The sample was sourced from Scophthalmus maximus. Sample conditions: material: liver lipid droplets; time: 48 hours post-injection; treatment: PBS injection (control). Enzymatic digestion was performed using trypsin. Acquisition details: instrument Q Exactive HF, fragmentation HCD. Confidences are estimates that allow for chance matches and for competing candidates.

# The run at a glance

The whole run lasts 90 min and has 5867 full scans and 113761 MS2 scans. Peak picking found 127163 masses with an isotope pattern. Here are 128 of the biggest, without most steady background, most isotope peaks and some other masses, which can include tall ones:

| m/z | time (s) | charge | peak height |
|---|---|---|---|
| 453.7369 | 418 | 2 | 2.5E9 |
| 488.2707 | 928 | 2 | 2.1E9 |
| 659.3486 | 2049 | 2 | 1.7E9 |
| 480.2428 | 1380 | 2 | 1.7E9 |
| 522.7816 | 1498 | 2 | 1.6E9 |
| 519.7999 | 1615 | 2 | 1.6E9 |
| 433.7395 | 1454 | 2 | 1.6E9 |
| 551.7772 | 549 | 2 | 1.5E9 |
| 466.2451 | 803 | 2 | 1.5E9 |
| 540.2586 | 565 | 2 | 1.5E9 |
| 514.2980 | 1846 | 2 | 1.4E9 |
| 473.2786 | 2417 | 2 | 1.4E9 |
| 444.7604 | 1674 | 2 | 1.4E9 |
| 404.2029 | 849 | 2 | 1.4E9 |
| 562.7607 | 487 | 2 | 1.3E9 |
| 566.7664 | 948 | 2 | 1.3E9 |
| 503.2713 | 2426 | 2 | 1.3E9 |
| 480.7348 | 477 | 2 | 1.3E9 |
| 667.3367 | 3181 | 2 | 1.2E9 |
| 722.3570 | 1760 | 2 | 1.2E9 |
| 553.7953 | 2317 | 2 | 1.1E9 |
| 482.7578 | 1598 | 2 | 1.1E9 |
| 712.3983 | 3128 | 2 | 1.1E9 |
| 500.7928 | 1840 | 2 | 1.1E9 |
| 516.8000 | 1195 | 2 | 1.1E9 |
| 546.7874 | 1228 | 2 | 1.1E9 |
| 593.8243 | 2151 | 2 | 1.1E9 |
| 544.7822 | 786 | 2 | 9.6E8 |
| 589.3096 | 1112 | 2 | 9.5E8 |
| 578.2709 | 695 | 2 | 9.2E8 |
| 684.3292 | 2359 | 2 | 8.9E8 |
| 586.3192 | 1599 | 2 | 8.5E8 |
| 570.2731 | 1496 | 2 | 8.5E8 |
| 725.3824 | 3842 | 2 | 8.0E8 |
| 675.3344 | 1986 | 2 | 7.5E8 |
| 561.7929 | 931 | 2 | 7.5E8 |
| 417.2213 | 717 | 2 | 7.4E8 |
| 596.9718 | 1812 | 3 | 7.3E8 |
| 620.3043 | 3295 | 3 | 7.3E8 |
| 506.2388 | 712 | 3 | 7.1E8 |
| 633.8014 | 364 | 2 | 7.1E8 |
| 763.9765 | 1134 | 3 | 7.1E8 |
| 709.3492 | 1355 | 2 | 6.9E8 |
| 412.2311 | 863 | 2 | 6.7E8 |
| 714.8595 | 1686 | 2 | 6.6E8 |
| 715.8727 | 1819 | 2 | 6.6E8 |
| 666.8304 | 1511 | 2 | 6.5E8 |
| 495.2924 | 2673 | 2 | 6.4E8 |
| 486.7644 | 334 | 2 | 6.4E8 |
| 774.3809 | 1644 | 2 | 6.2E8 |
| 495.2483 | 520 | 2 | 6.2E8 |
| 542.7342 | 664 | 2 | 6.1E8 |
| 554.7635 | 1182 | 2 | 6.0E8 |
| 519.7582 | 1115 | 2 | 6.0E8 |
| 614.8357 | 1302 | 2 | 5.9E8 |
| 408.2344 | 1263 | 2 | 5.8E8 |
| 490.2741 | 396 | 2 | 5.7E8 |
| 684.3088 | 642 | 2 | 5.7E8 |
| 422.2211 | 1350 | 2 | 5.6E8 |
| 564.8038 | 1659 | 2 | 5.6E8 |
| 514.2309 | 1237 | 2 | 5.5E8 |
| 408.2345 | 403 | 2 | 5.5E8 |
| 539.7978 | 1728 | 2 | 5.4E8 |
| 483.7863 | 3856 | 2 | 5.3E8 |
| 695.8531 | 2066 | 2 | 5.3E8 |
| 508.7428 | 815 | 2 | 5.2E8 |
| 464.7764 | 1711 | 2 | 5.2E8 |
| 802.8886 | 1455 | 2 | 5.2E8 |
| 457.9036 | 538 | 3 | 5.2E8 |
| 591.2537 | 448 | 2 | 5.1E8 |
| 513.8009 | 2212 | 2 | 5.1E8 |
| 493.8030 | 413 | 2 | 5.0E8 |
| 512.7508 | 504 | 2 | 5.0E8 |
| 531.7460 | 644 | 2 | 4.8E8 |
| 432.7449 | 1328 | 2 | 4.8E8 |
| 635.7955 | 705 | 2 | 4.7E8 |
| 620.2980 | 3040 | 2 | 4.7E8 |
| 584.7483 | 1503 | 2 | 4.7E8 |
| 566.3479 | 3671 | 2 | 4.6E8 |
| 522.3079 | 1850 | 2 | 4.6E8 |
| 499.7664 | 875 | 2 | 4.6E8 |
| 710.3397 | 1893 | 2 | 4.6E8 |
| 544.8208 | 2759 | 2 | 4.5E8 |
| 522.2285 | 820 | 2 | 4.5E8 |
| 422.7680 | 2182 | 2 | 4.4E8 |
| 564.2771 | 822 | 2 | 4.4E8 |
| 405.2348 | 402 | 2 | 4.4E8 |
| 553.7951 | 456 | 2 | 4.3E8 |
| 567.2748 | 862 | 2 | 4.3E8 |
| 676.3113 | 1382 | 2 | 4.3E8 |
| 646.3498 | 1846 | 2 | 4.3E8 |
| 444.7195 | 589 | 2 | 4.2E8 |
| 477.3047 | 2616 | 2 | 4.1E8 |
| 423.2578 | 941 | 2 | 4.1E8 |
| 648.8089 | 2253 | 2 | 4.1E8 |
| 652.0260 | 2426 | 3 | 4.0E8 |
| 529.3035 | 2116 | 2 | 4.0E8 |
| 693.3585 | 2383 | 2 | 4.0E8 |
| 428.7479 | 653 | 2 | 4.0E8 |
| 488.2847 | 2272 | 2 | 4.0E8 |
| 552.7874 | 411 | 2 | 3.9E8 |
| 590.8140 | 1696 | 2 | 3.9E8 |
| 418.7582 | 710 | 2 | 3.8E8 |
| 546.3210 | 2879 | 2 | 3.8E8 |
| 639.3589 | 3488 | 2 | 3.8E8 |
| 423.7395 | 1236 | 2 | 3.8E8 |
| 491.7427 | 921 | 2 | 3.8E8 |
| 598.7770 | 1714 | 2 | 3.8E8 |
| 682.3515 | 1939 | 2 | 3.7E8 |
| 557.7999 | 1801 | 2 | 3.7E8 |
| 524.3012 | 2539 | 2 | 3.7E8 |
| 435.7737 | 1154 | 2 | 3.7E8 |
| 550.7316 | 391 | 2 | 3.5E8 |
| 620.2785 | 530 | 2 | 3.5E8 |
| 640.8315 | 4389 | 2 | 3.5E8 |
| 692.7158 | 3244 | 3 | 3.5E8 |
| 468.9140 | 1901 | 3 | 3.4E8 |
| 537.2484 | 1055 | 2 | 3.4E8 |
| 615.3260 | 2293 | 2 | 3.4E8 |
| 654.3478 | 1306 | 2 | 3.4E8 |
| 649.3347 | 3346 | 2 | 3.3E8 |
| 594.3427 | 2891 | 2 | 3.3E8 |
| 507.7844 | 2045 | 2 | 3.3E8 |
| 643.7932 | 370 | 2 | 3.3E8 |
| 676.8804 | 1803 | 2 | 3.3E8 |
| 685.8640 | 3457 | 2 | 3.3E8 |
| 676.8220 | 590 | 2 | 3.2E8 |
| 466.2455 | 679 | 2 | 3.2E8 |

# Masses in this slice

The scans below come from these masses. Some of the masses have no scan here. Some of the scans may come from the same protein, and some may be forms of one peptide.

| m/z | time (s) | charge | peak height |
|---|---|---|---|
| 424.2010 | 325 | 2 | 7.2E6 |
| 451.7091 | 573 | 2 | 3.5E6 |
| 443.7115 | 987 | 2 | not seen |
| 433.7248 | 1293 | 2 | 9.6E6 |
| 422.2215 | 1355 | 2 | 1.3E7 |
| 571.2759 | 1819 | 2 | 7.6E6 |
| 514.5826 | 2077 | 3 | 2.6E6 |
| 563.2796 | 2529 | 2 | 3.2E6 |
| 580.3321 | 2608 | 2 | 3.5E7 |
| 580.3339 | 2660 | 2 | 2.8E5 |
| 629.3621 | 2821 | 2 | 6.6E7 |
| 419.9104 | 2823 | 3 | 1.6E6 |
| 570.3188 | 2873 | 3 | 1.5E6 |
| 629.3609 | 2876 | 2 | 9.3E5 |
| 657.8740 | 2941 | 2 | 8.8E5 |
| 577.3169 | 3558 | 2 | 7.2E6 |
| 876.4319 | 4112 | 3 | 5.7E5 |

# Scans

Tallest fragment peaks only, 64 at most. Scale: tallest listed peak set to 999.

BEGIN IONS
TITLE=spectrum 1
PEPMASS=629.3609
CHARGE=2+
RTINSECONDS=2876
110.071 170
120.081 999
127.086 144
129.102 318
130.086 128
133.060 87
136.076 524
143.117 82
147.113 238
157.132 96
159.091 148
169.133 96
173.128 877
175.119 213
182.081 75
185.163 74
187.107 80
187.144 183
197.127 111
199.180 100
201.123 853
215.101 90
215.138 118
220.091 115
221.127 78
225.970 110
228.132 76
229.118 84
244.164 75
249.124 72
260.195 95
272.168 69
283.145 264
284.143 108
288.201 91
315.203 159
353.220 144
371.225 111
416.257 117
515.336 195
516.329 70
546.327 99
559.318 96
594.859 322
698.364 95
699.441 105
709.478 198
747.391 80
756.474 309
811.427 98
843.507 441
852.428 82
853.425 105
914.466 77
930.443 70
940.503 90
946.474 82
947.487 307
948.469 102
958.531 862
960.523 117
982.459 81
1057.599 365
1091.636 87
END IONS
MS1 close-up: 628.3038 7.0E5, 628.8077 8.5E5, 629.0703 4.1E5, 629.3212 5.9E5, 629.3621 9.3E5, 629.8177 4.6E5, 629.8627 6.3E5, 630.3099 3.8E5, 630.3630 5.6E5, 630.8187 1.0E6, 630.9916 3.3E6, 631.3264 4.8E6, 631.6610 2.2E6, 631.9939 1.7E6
Fragment ions: a2 173.128, y1 175.119, b2 201.123, y2 288.201, y3 416.257, y4 515.336, y6 699.441, y7 756.474, y8 843.507, y9 958.531, y10 1057.599
Peptide call: SLVDSGALVQLR
Match confidence: almost certain
Next best: -

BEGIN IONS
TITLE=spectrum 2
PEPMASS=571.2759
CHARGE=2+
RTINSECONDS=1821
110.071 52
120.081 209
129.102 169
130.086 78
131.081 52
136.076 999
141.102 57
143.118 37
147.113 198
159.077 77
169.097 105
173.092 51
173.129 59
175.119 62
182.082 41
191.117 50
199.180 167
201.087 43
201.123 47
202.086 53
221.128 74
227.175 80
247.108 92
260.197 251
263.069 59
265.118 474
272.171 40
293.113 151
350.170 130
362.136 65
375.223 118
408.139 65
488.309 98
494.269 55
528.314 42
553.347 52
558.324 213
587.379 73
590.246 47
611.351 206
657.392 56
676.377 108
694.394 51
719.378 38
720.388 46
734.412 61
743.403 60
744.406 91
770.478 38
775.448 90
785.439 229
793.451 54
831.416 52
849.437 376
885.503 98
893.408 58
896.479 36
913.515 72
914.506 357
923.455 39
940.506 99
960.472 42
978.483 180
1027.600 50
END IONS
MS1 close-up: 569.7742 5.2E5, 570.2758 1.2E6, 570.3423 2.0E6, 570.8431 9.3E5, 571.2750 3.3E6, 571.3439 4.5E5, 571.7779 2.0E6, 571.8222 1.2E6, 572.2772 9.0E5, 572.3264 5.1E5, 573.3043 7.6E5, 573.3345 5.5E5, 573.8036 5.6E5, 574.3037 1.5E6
Fragment ions: y1-H2O 129.102, y1-NH3 130.086, immonium Y 136.076, y1 147.113, y2 260.197, internal DM[+15.9949] 263.069, a2 265.118, b2 293.113, internal DM[+15.9949]V 362.136, y3 375.223, b3 408.139, y4 488.309, y5 587.379, b5-CH4SO 590.246, y6 734.412, y7-CH4SO 785.439, y7 849.437, y8-H2O 960.472, y8 978.483
Peptide call: YEDM[+15.9949]VLDLK
Match confidence: almost certain
Next best: -
Likely co-fragmented peptide: SAVDLVPGTGVK [z=2] - b2 159.077, y6 558.324, y7 657.392, y8 770.478, y9 885.503

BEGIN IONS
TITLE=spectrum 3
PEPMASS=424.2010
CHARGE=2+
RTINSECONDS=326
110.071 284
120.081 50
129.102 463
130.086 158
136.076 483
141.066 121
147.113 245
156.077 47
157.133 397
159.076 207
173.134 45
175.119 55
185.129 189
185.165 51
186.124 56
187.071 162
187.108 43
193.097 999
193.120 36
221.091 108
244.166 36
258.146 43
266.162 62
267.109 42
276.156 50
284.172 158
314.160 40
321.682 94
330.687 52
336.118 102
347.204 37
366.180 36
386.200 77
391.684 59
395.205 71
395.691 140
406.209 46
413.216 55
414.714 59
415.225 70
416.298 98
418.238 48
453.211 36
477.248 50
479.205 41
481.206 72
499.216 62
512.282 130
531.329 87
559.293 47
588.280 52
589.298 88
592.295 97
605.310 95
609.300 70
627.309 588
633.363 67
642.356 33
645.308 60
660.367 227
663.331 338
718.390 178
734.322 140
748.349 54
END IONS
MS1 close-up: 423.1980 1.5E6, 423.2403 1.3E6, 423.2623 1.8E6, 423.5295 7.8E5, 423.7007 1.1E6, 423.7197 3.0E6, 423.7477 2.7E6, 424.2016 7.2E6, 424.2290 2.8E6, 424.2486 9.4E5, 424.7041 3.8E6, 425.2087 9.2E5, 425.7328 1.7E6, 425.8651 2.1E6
Fragment ions: immonium H 110.071, y1-H2O 129.102, y1-NH3 130.086, immonium Y 136.076, y1 147.113, a2 193.097, b2 221.091, y2-H2O 266.162, internal EH 267.109, y2 284.172, y5++ 314.160, b3 336.118, internal VEH 366.180, y3-H2O 395.205, y6++ 395.691, y3 413.216, internal DVEH 481.206, y4 512.282, y5-H2O 609.300, y5 627.309
Peptide call: GYDVEHK
Match confidence: almost certain
Next best: -

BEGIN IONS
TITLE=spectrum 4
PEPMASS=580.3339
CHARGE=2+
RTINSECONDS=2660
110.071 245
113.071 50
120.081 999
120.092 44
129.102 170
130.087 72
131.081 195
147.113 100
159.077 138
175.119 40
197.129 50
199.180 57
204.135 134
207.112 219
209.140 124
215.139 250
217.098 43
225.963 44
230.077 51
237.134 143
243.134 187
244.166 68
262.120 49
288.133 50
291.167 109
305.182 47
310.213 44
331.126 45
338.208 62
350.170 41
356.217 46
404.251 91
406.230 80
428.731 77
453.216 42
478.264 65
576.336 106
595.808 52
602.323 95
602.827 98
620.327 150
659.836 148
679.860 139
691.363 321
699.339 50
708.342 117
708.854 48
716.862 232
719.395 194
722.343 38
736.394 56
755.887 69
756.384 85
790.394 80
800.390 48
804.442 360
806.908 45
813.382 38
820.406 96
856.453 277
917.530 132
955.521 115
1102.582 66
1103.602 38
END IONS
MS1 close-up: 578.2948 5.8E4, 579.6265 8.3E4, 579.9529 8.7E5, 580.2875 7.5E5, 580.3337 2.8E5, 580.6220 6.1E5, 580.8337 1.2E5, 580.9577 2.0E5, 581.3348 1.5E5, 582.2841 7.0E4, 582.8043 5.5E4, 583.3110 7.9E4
Fragment ions: y1-H2O 129.102, y1-NH3 130.087, y1 147.113, a2 215.139, b2 243.134, y3 305.182, b3-H2O 338.208, b3 356.217, y4 406.230, y6 576.336, y7 691.363, y8 804.442, y9 917.530
Peptide call: ELILDAVTASK
Match confidence: almost certain
Next best: -

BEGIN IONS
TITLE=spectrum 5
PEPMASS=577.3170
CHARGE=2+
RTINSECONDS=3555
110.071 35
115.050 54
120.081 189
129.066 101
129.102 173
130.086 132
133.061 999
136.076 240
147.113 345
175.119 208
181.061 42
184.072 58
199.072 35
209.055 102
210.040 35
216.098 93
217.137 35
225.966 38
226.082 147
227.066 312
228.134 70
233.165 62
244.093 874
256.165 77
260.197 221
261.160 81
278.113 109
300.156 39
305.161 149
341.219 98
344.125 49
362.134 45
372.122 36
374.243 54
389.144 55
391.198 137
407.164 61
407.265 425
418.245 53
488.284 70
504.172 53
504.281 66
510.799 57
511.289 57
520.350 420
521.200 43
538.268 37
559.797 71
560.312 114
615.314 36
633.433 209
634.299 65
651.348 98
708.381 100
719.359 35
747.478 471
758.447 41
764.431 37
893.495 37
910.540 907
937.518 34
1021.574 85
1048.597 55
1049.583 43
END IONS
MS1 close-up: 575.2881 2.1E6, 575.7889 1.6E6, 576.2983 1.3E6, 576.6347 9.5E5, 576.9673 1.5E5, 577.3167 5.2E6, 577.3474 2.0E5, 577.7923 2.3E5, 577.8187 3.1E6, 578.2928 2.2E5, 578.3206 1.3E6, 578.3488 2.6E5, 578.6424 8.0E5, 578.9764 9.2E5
Fragment ions: immonium F 120.081, y1-H2O 129.102, y1-NH3 130.086, immonium Y 136.076, y1 147.113, a2 216.098, b2-H2O 226.082, b2-NH3 227.066, internal NI 228.134, internal LF-CO 233.165, b2 244.093, y2 260.197, internal LF 261.160, internal YN 278.113, internal NIL 341.219, y6++ 374.243, b3-H2O 389.144, internal YNI 391.198, y3 407.265, internal NILF 488.284, b4-NH3 504.172, internal YNIL 504.281, y8-NH3++ 511.289, y4 520.350, b4 521.200, y5 633.433, y6 747.478, y7 910.540, y8-NH3 1021.574
Peptide call: DQYNILFLK
Match confidence: almost certain
Next best: -

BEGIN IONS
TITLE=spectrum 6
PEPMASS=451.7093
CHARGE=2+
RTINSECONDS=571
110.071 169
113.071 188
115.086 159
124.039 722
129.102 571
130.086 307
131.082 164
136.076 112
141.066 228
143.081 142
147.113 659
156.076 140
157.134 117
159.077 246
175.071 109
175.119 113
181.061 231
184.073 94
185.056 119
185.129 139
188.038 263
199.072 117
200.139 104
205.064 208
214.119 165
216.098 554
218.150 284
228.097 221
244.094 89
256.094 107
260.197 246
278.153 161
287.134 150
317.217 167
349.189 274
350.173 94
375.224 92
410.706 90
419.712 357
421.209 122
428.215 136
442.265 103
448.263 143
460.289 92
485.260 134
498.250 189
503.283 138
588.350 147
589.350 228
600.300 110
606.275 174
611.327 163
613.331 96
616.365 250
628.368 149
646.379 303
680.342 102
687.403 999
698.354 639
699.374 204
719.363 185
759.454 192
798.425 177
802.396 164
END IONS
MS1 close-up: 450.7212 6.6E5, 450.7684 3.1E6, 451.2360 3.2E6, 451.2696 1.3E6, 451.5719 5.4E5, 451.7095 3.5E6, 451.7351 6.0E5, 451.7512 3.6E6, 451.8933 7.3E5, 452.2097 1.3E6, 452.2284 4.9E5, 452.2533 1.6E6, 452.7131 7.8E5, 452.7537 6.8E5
Fragment ions: y1-H2O 129.102, y1-NH3 130.086, immonium Y 136.076, b2-CH4SO 141.066, y1 147.113, b2 205.064, b3-CH4SO 228.097, y2 278.153, y3 349.189, internal SYV 350.173, precursor-CH4SO++ 419.712, internal SYVA 421.209, y4 448.263, y5 611.327, y6-H2O 680.342, y6 698.354
Peptide call: GM[+15.9949]SYVAMK
Match confidence: almost certain
Next best: -
Likely co-fragmented peptide: SQAIQDLK [z=2] - b2 216.098, y2 260.197, b3 287.134, y3 375.224, y4 503.283, y5 616.365, y6 687.403

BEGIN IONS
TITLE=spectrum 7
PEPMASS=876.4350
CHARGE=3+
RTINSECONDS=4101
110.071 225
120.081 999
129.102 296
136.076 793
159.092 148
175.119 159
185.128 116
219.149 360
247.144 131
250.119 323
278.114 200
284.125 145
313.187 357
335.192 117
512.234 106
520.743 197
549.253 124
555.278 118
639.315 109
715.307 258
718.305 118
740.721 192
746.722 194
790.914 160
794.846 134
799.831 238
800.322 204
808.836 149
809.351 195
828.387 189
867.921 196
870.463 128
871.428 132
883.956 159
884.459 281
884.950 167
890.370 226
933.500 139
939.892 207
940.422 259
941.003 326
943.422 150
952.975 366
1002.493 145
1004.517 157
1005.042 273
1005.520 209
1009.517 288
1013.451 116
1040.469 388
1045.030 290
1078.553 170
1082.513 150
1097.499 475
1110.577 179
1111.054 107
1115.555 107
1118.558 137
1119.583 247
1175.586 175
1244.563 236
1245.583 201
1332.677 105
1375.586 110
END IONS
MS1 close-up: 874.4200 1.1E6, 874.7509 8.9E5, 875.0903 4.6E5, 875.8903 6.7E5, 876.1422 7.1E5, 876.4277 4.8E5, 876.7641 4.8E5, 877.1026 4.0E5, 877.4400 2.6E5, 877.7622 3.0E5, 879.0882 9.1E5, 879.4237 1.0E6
Fragment ions: immonium H 110.071, immonium F 120.081, immonium Y 136.076, y1 175.119, a2 250.119, b2 278.114, y5 639.315, y15++ 867.921, y17++ 952.975, y18++ 1009.517, y19++ 1045.030, y9 1082.513, y20++ 1118.558, y21++ 1175.586, y11 1332.677
Peptide call: NYNFAIGLTTAEHLDSLQSFETR
Match confidence: highly likely
Next best: -

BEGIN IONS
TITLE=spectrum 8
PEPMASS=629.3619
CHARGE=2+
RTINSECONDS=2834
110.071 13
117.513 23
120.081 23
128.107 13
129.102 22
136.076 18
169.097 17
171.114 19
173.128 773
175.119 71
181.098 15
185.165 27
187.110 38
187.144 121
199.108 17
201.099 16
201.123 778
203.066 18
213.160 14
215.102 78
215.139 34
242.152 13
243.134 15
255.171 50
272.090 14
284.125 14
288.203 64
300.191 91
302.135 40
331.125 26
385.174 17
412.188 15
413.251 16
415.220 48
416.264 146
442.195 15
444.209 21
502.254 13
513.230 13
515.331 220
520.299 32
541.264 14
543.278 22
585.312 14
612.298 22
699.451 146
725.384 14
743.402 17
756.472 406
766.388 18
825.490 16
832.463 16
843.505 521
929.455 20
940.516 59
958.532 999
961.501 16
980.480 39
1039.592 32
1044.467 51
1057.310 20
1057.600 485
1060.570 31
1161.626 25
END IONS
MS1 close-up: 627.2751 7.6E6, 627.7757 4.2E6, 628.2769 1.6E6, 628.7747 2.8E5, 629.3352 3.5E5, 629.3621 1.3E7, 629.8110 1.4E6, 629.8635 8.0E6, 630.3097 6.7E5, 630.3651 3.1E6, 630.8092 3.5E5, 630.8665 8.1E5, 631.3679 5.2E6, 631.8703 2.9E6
The same precursor as scan 1. Recurring here: scan 1's y2, y3, y4, y6, y7, y8, y9 and y10.
Fragment ions: a2 173.128, y1 175.119, internal LV-CO 185.165, internal VD-CO 187.110, b2 201.123, internal DS 203.066, internal LV 213.160, internal VD 215.102, internal QL 242.152, internal VDS-H2O 284.125, y2 288.203, b3 300.191, internal VDS 302.135, internal DSGA 331.125, y8-H2O++ 413.251, b4 415.220, y3 416.264, b5 502.254, y4 515.331, y10-H2O++ 520.299, b6-H2O 541.264, b7-H2O 612.298, y6 699.451, b8-H2O 725.384, y7 756.472, y8-H2O 825.490, y8 843.505, y9-H2O 940.516, y9 958.532, y10-H2O 1039.592, y10 1057.600
Peptide call: SLVDSGALVQLR
Match confidence: almost certain
Next best: -

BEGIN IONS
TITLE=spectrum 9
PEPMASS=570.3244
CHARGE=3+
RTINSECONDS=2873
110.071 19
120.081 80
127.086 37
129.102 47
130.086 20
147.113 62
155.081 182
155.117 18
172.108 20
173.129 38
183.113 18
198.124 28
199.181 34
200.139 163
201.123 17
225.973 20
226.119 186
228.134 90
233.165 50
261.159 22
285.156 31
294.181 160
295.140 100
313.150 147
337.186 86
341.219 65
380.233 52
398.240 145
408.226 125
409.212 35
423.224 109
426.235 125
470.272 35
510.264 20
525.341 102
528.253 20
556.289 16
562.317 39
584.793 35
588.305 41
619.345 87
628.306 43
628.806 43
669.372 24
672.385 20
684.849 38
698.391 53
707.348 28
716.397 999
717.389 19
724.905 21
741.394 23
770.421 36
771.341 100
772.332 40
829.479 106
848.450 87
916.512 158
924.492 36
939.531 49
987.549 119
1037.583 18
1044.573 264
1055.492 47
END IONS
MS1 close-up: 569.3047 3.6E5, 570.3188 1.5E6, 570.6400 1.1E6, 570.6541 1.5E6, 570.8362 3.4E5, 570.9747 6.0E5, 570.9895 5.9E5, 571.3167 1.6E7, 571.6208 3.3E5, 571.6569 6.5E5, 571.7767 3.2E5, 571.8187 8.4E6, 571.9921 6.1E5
Fragment ions: immonium H 110.071, immonium F 120.081, y1-H2O 129.102, y1-NH3 130.086, y1 147.113, a2 233.165, b2 261.159, y9++ 470.272, y5 525.341, b5 556.289, b6 669.372, y6 672.385, y14-NH3++ 716.397, y14++ 724.905, b7 770.421, b9 924.492, y9 939.531, b10 1037.583
Peptide call: LFASHLTPGLM[+15.9949]PPALK
Match confidence: highly likely
Next best: -

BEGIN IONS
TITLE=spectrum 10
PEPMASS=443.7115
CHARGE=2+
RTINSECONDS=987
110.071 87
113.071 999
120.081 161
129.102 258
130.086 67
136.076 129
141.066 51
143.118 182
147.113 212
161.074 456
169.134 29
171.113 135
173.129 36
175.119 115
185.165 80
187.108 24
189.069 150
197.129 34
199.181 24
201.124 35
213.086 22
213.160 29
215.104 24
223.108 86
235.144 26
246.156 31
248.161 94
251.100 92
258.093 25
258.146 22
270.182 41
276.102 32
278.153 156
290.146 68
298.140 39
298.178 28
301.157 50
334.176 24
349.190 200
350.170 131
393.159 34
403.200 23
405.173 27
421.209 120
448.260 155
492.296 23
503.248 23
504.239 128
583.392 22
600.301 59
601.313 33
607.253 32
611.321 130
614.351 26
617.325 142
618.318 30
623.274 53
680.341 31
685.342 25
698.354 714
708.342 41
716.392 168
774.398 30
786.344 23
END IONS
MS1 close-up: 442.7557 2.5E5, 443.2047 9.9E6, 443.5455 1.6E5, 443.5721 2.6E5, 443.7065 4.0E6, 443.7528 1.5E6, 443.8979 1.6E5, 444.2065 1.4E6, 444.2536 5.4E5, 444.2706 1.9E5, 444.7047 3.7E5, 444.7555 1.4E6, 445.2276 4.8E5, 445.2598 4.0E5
Compared with scan 6, this peptide measures about 16.00 Da lighter. Shared peaks include that scan's y1, y2, y3, y4, y5 and y6. Shifted by that mass: that scan's b2 to 189.069.
Fragment ions: y1-H2O 129.102, y1-NH3 130.086, immonium Y 136.076, y1 147.113, a2 161.074, b2 189.069, b3-H2O 258.093, b3 276.102, y2 278.153, internal YVA 334.176, y3 349.190, internal SYV 350.170, internal SYVA 421.209, y4 448.260, y5 611.321, y6-H2O 680.341, y6 698.354
Peptide call: GMSYVAMK
Match confidence: almost certain
Next best: -

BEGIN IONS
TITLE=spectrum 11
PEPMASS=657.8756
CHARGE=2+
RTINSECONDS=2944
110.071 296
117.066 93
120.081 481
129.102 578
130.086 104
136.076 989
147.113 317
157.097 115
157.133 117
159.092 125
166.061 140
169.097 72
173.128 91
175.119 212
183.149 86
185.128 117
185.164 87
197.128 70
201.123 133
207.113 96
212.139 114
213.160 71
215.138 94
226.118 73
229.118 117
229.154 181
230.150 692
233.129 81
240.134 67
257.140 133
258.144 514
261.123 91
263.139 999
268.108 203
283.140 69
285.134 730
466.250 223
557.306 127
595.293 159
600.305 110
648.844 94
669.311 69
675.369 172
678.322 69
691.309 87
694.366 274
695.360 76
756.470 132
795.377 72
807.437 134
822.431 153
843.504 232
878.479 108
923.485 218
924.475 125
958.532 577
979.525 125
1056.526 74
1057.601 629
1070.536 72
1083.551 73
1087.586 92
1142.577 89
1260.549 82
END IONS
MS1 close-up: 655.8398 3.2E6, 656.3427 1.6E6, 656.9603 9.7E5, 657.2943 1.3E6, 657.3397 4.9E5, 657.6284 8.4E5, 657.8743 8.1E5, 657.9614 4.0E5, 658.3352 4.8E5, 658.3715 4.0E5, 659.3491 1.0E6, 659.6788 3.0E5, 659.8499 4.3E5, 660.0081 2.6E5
Fragment ions: a1 117.066, y1 175.119, a2 230.150, b2-H2O 240.134, b2 258.144, y7 756.470, y8 843.504, y9 958.532, y10 1057.601
Peptide call: [+57.0215]-SLVDSGALVQLR
Match confidence: less likely
Next best: -

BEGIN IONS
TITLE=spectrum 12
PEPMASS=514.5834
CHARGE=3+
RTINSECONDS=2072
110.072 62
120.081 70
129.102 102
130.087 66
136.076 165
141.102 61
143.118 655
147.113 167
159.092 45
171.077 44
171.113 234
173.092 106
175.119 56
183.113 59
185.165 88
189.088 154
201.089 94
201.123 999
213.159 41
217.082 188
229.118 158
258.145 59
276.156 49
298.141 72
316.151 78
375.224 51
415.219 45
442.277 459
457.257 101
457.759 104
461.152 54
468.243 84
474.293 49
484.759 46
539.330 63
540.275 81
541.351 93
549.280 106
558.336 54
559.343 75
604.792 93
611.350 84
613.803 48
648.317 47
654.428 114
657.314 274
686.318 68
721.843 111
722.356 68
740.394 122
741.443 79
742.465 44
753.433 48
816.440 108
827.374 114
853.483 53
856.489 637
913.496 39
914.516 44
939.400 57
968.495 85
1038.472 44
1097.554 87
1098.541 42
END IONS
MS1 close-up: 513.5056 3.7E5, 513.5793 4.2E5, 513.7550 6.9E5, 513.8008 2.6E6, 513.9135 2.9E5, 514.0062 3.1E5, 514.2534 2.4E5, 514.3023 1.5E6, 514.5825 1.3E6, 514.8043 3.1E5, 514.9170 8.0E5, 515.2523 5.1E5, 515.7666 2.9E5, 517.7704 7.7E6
Fragment ions: immonium H 110.072, y1-H2O 129.102, y1-NH3 130.087, y1 147.113, a2 201.123, b2 229.118, y2-H2O 258.145, y2 276.156, b3-H2O 298.141, b3 316.151, y3 375.224, internal SEED 461.152, y4 474.293, y8++ 484.759, y9-H2O++ 540.275, y9++ 549.280, y10-H2O++ 604.792, y5 611.350, y10++ 613.803, y11-H2O++ 648.317, y11++ 657.314, y6 740.394, y7 853.483, y8 968.495, y9 1097.554
Peptide call: DLSEEDIEHVVEK
Match confidence: almost certain
Next best: -
Likely co-fragmented peptide: AVDSLVPIGR [z=2] - b2 171.113, y1 175.119, y4 442.277, y5 541.351, y6 654.428, y8 856.489

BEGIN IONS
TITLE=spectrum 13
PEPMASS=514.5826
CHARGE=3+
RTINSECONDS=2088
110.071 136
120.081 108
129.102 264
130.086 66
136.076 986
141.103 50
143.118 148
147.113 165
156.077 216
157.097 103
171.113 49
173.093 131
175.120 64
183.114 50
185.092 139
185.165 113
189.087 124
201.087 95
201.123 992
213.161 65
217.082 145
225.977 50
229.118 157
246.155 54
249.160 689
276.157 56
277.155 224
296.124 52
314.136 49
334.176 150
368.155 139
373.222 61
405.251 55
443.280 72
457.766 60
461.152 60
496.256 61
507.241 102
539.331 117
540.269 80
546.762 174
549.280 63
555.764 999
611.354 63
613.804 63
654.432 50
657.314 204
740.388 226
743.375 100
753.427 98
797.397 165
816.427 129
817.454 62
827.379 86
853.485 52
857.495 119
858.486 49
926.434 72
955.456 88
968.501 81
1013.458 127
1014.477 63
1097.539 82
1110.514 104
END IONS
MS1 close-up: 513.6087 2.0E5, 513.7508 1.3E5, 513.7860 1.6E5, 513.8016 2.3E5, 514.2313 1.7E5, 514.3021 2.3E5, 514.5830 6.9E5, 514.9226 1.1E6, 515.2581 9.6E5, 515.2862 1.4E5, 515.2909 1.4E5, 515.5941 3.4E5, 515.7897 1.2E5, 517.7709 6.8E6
Same precursor as scan 12 and at about the same time. Recurring here: scan 12's y5, y6, y7, y8, y9, y9++, y10++ and y11++.
Fragment ions: immonium H 110.071, y1-H2O 129.102, y1-NH3 130.086, y1 147.113, a2 201.123, b2 229.118, y2 276.157, internal SEED 461.152, y9-H2O++ 540.269, y9++ 549.280, y5 611.354, y10++ 613.804, y11++ 657.314, y6 740.388, y7 853.485, y8 968.501, y9 1097.539
Peptide call: DLSEEDIEHVVEK
Match confidence: almost certain
Next best: -

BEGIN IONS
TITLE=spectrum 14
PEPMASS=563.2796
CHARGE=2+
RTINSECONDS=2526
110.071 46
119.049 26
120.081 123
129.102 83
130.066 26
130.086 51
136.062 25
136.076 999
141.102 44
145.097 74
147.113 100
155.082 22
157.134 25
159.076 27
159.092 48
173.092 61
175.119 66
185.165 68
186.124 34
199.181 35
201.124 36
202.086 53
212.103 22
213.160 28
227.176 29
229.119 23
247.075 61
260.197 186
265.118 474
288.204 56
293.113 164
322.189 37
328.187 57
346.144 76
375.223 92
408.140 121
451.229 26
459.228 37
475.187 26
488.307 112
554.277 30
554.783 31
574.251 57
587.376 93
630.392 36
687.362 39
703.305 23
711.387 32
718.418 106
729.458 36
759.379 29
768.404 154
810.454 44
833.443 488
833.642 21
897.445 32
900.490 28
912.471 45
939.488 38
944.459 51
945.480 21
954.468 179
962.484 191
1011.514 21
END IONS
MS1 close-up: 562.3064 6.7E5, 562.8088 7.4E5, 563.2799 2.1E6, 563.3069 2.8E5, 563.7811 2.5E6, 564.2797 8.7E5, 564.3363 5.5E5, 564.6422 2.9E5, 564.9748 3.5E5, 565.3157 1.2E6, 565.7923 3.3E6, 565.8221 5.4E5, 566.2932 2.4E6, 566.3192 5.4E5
Relative to scan 2, the neutral mass is about 15.99 Da lighter. The peaks in common include that scan's b2, b3, y1, y2, y3, y4 and y5. Shifted by that mass: scan 2's y6 to 718.418, y7 to 833.443, y8 to 962.484.
Fragment ions: y1-H2O 129.102, y1-NH3 130.086, immonium Y 136.076, y1 147.113, internal VL-CO 185.165, internal LD-CO 201.124, internal VL 213.160, internal LD 229.119, internal DM 247.075, y2 260.197, a2 265.118, b2 293.113, internal VLD 328.187, internal DMV 346.144, y3 375.223, b3 408.140, internal DMVL 459.228, internal EDMV 475.187, y4 488.307, precursor-H2O++ 554.277, precursor-H2O++ M+1 554.783, y5 587.376, y6 718.418, y7 833.443, y8 962.484
Peptide call: YEDMVLDLK
Match confidence: almost certain
Next best: -

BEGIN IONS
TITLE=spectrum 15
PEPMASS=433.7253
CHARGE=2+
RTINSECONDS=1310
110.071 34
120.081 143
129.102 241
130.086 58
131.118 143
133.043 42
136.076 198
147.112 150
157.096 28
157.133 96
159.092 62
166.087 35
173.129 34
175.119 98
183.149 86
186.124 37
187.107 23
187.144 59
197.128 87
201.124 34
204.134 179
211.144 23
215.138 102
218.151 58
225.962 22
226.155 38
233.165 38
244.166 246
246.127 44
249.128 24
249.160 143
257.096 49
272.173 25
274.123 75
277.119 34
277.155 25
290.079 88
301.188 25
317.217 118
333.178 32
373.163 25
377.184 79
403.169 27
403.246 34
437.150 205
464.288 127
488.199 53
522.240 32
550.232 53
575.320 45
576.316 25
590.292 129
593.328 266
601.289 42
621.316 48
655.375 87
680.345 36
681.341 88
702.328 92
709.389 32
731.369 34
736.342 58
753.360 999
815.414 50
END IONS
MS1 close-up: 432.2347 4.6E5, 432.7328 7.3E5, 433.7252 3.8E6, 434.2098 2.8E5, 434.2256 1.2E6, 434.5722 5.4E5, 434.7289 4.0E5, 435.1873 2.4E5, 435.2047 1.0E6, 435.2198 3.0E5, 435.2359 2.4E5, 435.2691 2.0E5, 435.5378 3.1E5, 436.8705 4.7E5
Fragment ions: immonium F 120.081, y1-H2O 129.102, y1-NH3 130.086, immonium C(cam) 133.043, y1 147.112, y2-H2O 186.124, y2-NH3 187.107, y2 204.134, a2 246.127, b2 274.123, internal EF 277.119, internal C[+57.0215]E 290.079, y3 317.217, y6++ 377.184, b3 403.169, internal C[+57.0215]EF 437.150, y4 464.288, a4 522.240, b4 550.232, y5-H2O 575.320, y5 593.328, b6-H2O 702.328, y6-NH3 736.342, y6 753.360
Peptide call: IC[+57.0215]EFLGK
Match confidence: almost certain
Next best: -

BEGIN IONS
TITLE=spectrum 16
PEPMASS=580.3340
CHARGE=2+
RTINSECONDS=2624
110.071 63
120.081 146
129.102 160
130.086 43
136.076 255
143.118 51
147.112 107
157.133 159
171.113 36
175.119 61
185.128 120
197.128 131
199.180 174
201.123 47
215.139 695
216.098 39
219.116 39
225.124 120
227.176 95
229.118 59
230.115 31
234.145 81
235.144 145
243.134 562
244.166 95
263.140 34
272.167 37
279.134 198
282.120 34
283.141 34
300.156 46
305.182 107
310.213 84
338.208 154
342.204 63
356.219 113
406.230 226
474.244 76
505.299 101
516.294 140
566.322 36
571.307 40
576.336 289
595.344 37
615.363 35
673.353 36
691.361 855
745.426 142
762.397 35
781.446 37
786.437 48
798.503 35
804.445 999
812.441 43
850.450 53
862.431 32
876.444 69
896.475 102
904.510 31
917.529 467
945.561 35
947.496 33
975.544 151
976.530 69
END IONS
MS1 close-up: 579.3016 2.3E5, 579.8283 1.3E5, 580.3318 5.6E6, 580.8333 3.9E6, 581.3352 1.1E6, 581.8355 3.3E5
The same precursor as scan 4. Recurring here: that scan's b3, y1, y3, y4, y6, y7, y8 and y9.
Fragment ions: y1-H2O 129.102, y1-NH3 130.086, internal AV-CO 143.118, y1 147.112, internal AV 171.113, internal LI-CO 199.180, internal VT 201.123, a2 215.139, b2-H2O 225.124, internal LI 227.176, internal LD 229.118, y2 234.145, b2 243.134, internal LDA 300.156, y3 305.182, b3-H2O 338.208, internal ILD 342.204, b3 356.219, y4 406.230, y5 505.299, b5-H2O 566.322, y6 576.336, y7-H2O 673.353, y7 691.361, y8-H2O 786.437, y8 804.445, y9 917.529
Peptide call: ELILDAVTASK
Match confidence: almost certain
Next best: -

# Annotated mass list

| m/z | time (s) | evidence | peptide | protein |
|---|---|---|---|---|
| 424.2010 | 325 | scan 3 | GYDVEHK | H15 domain-containing protein (A0A6A4SD03) |
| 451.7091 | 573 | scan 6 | GM[+15.9949]SYVAMK | H15 domain-containing protein (A0A6A4SD03) |
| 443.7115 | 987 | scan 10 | GMSYVAMK | H15 domain-containing protein (A0A6A4SD03) |
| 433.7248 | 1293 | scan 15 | IC[+57.0215]EFLGK | Sulfotransferase (A0A2U9CY86) |
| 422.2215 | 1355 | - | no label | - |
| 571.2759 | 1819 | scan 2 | YEDM[+15.9949]VLDLK | Sulfotransferase (A0A2U9CY86) |
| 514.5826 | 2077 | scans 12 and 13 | DLSEEDIEHVVEK | Sulfotransferase (A0A2U9CY86) |
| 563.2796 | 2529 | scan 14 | YEDMVLDLK | Sulfotransferase (A0A2U9CY86) |
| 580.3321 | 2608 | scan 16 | ELILDAVTASK | H15 domain-containing protein (A0A6A4SD03) |
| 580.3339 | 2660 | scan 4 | ELILDAVTASK | H15 domain-containing protein (A0A6A4SD03) |
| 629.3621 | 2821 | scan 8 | SLVDSGALVQLR | H15 domain-containing protein (A0A6A4SD03) |
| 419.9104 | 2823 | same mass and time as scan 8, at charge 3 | SLVDSGALVQLR | H15 domain-containing protein (A0A6A4SD03) |
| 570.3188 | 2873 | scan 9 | LFASHLTPGLM[+15.9949]PPALK | Sulfotransferase (A0A2U9CY86) |
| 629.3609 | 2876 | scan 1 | SLVDSGALVQLR | H15 domain-containing protein (A0A6A4SD03) |
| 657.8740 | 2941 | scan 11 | [+57.0215]-SLVDSGALVQLR (only a guess) | H15 domain-containing protein (A0A6A4SD03), if the peptide is right |
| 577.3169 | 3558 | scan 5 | DQYNILFLK | Sulfotransferase (A0A2U9CY86) |
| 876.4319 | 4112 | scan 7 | NYNFAIGLTTAEHLDSLQSFETR | Sulfotransferase (A0A2U9CY86) |

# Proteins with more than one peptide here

- Scans 1, 3, 4, 6, 8, 10 and 16: 4 peptides of H15 domain-containing protein (F2P81_017849, A0A6A4SD03). These scans cover residues 70-80, 84-91, 98-104 and 114-125 of its 243 residues. Scan 11 may belong here too.
- Scans 2, 5, 7, 9, 12, 13, 14 and 15: 6 peptides of Sulfotransferase (LOC118289162, A0A2U9CY86). These scans cover residues 13-35, 96-111, 176-193 and 199-218 of its 291 residues.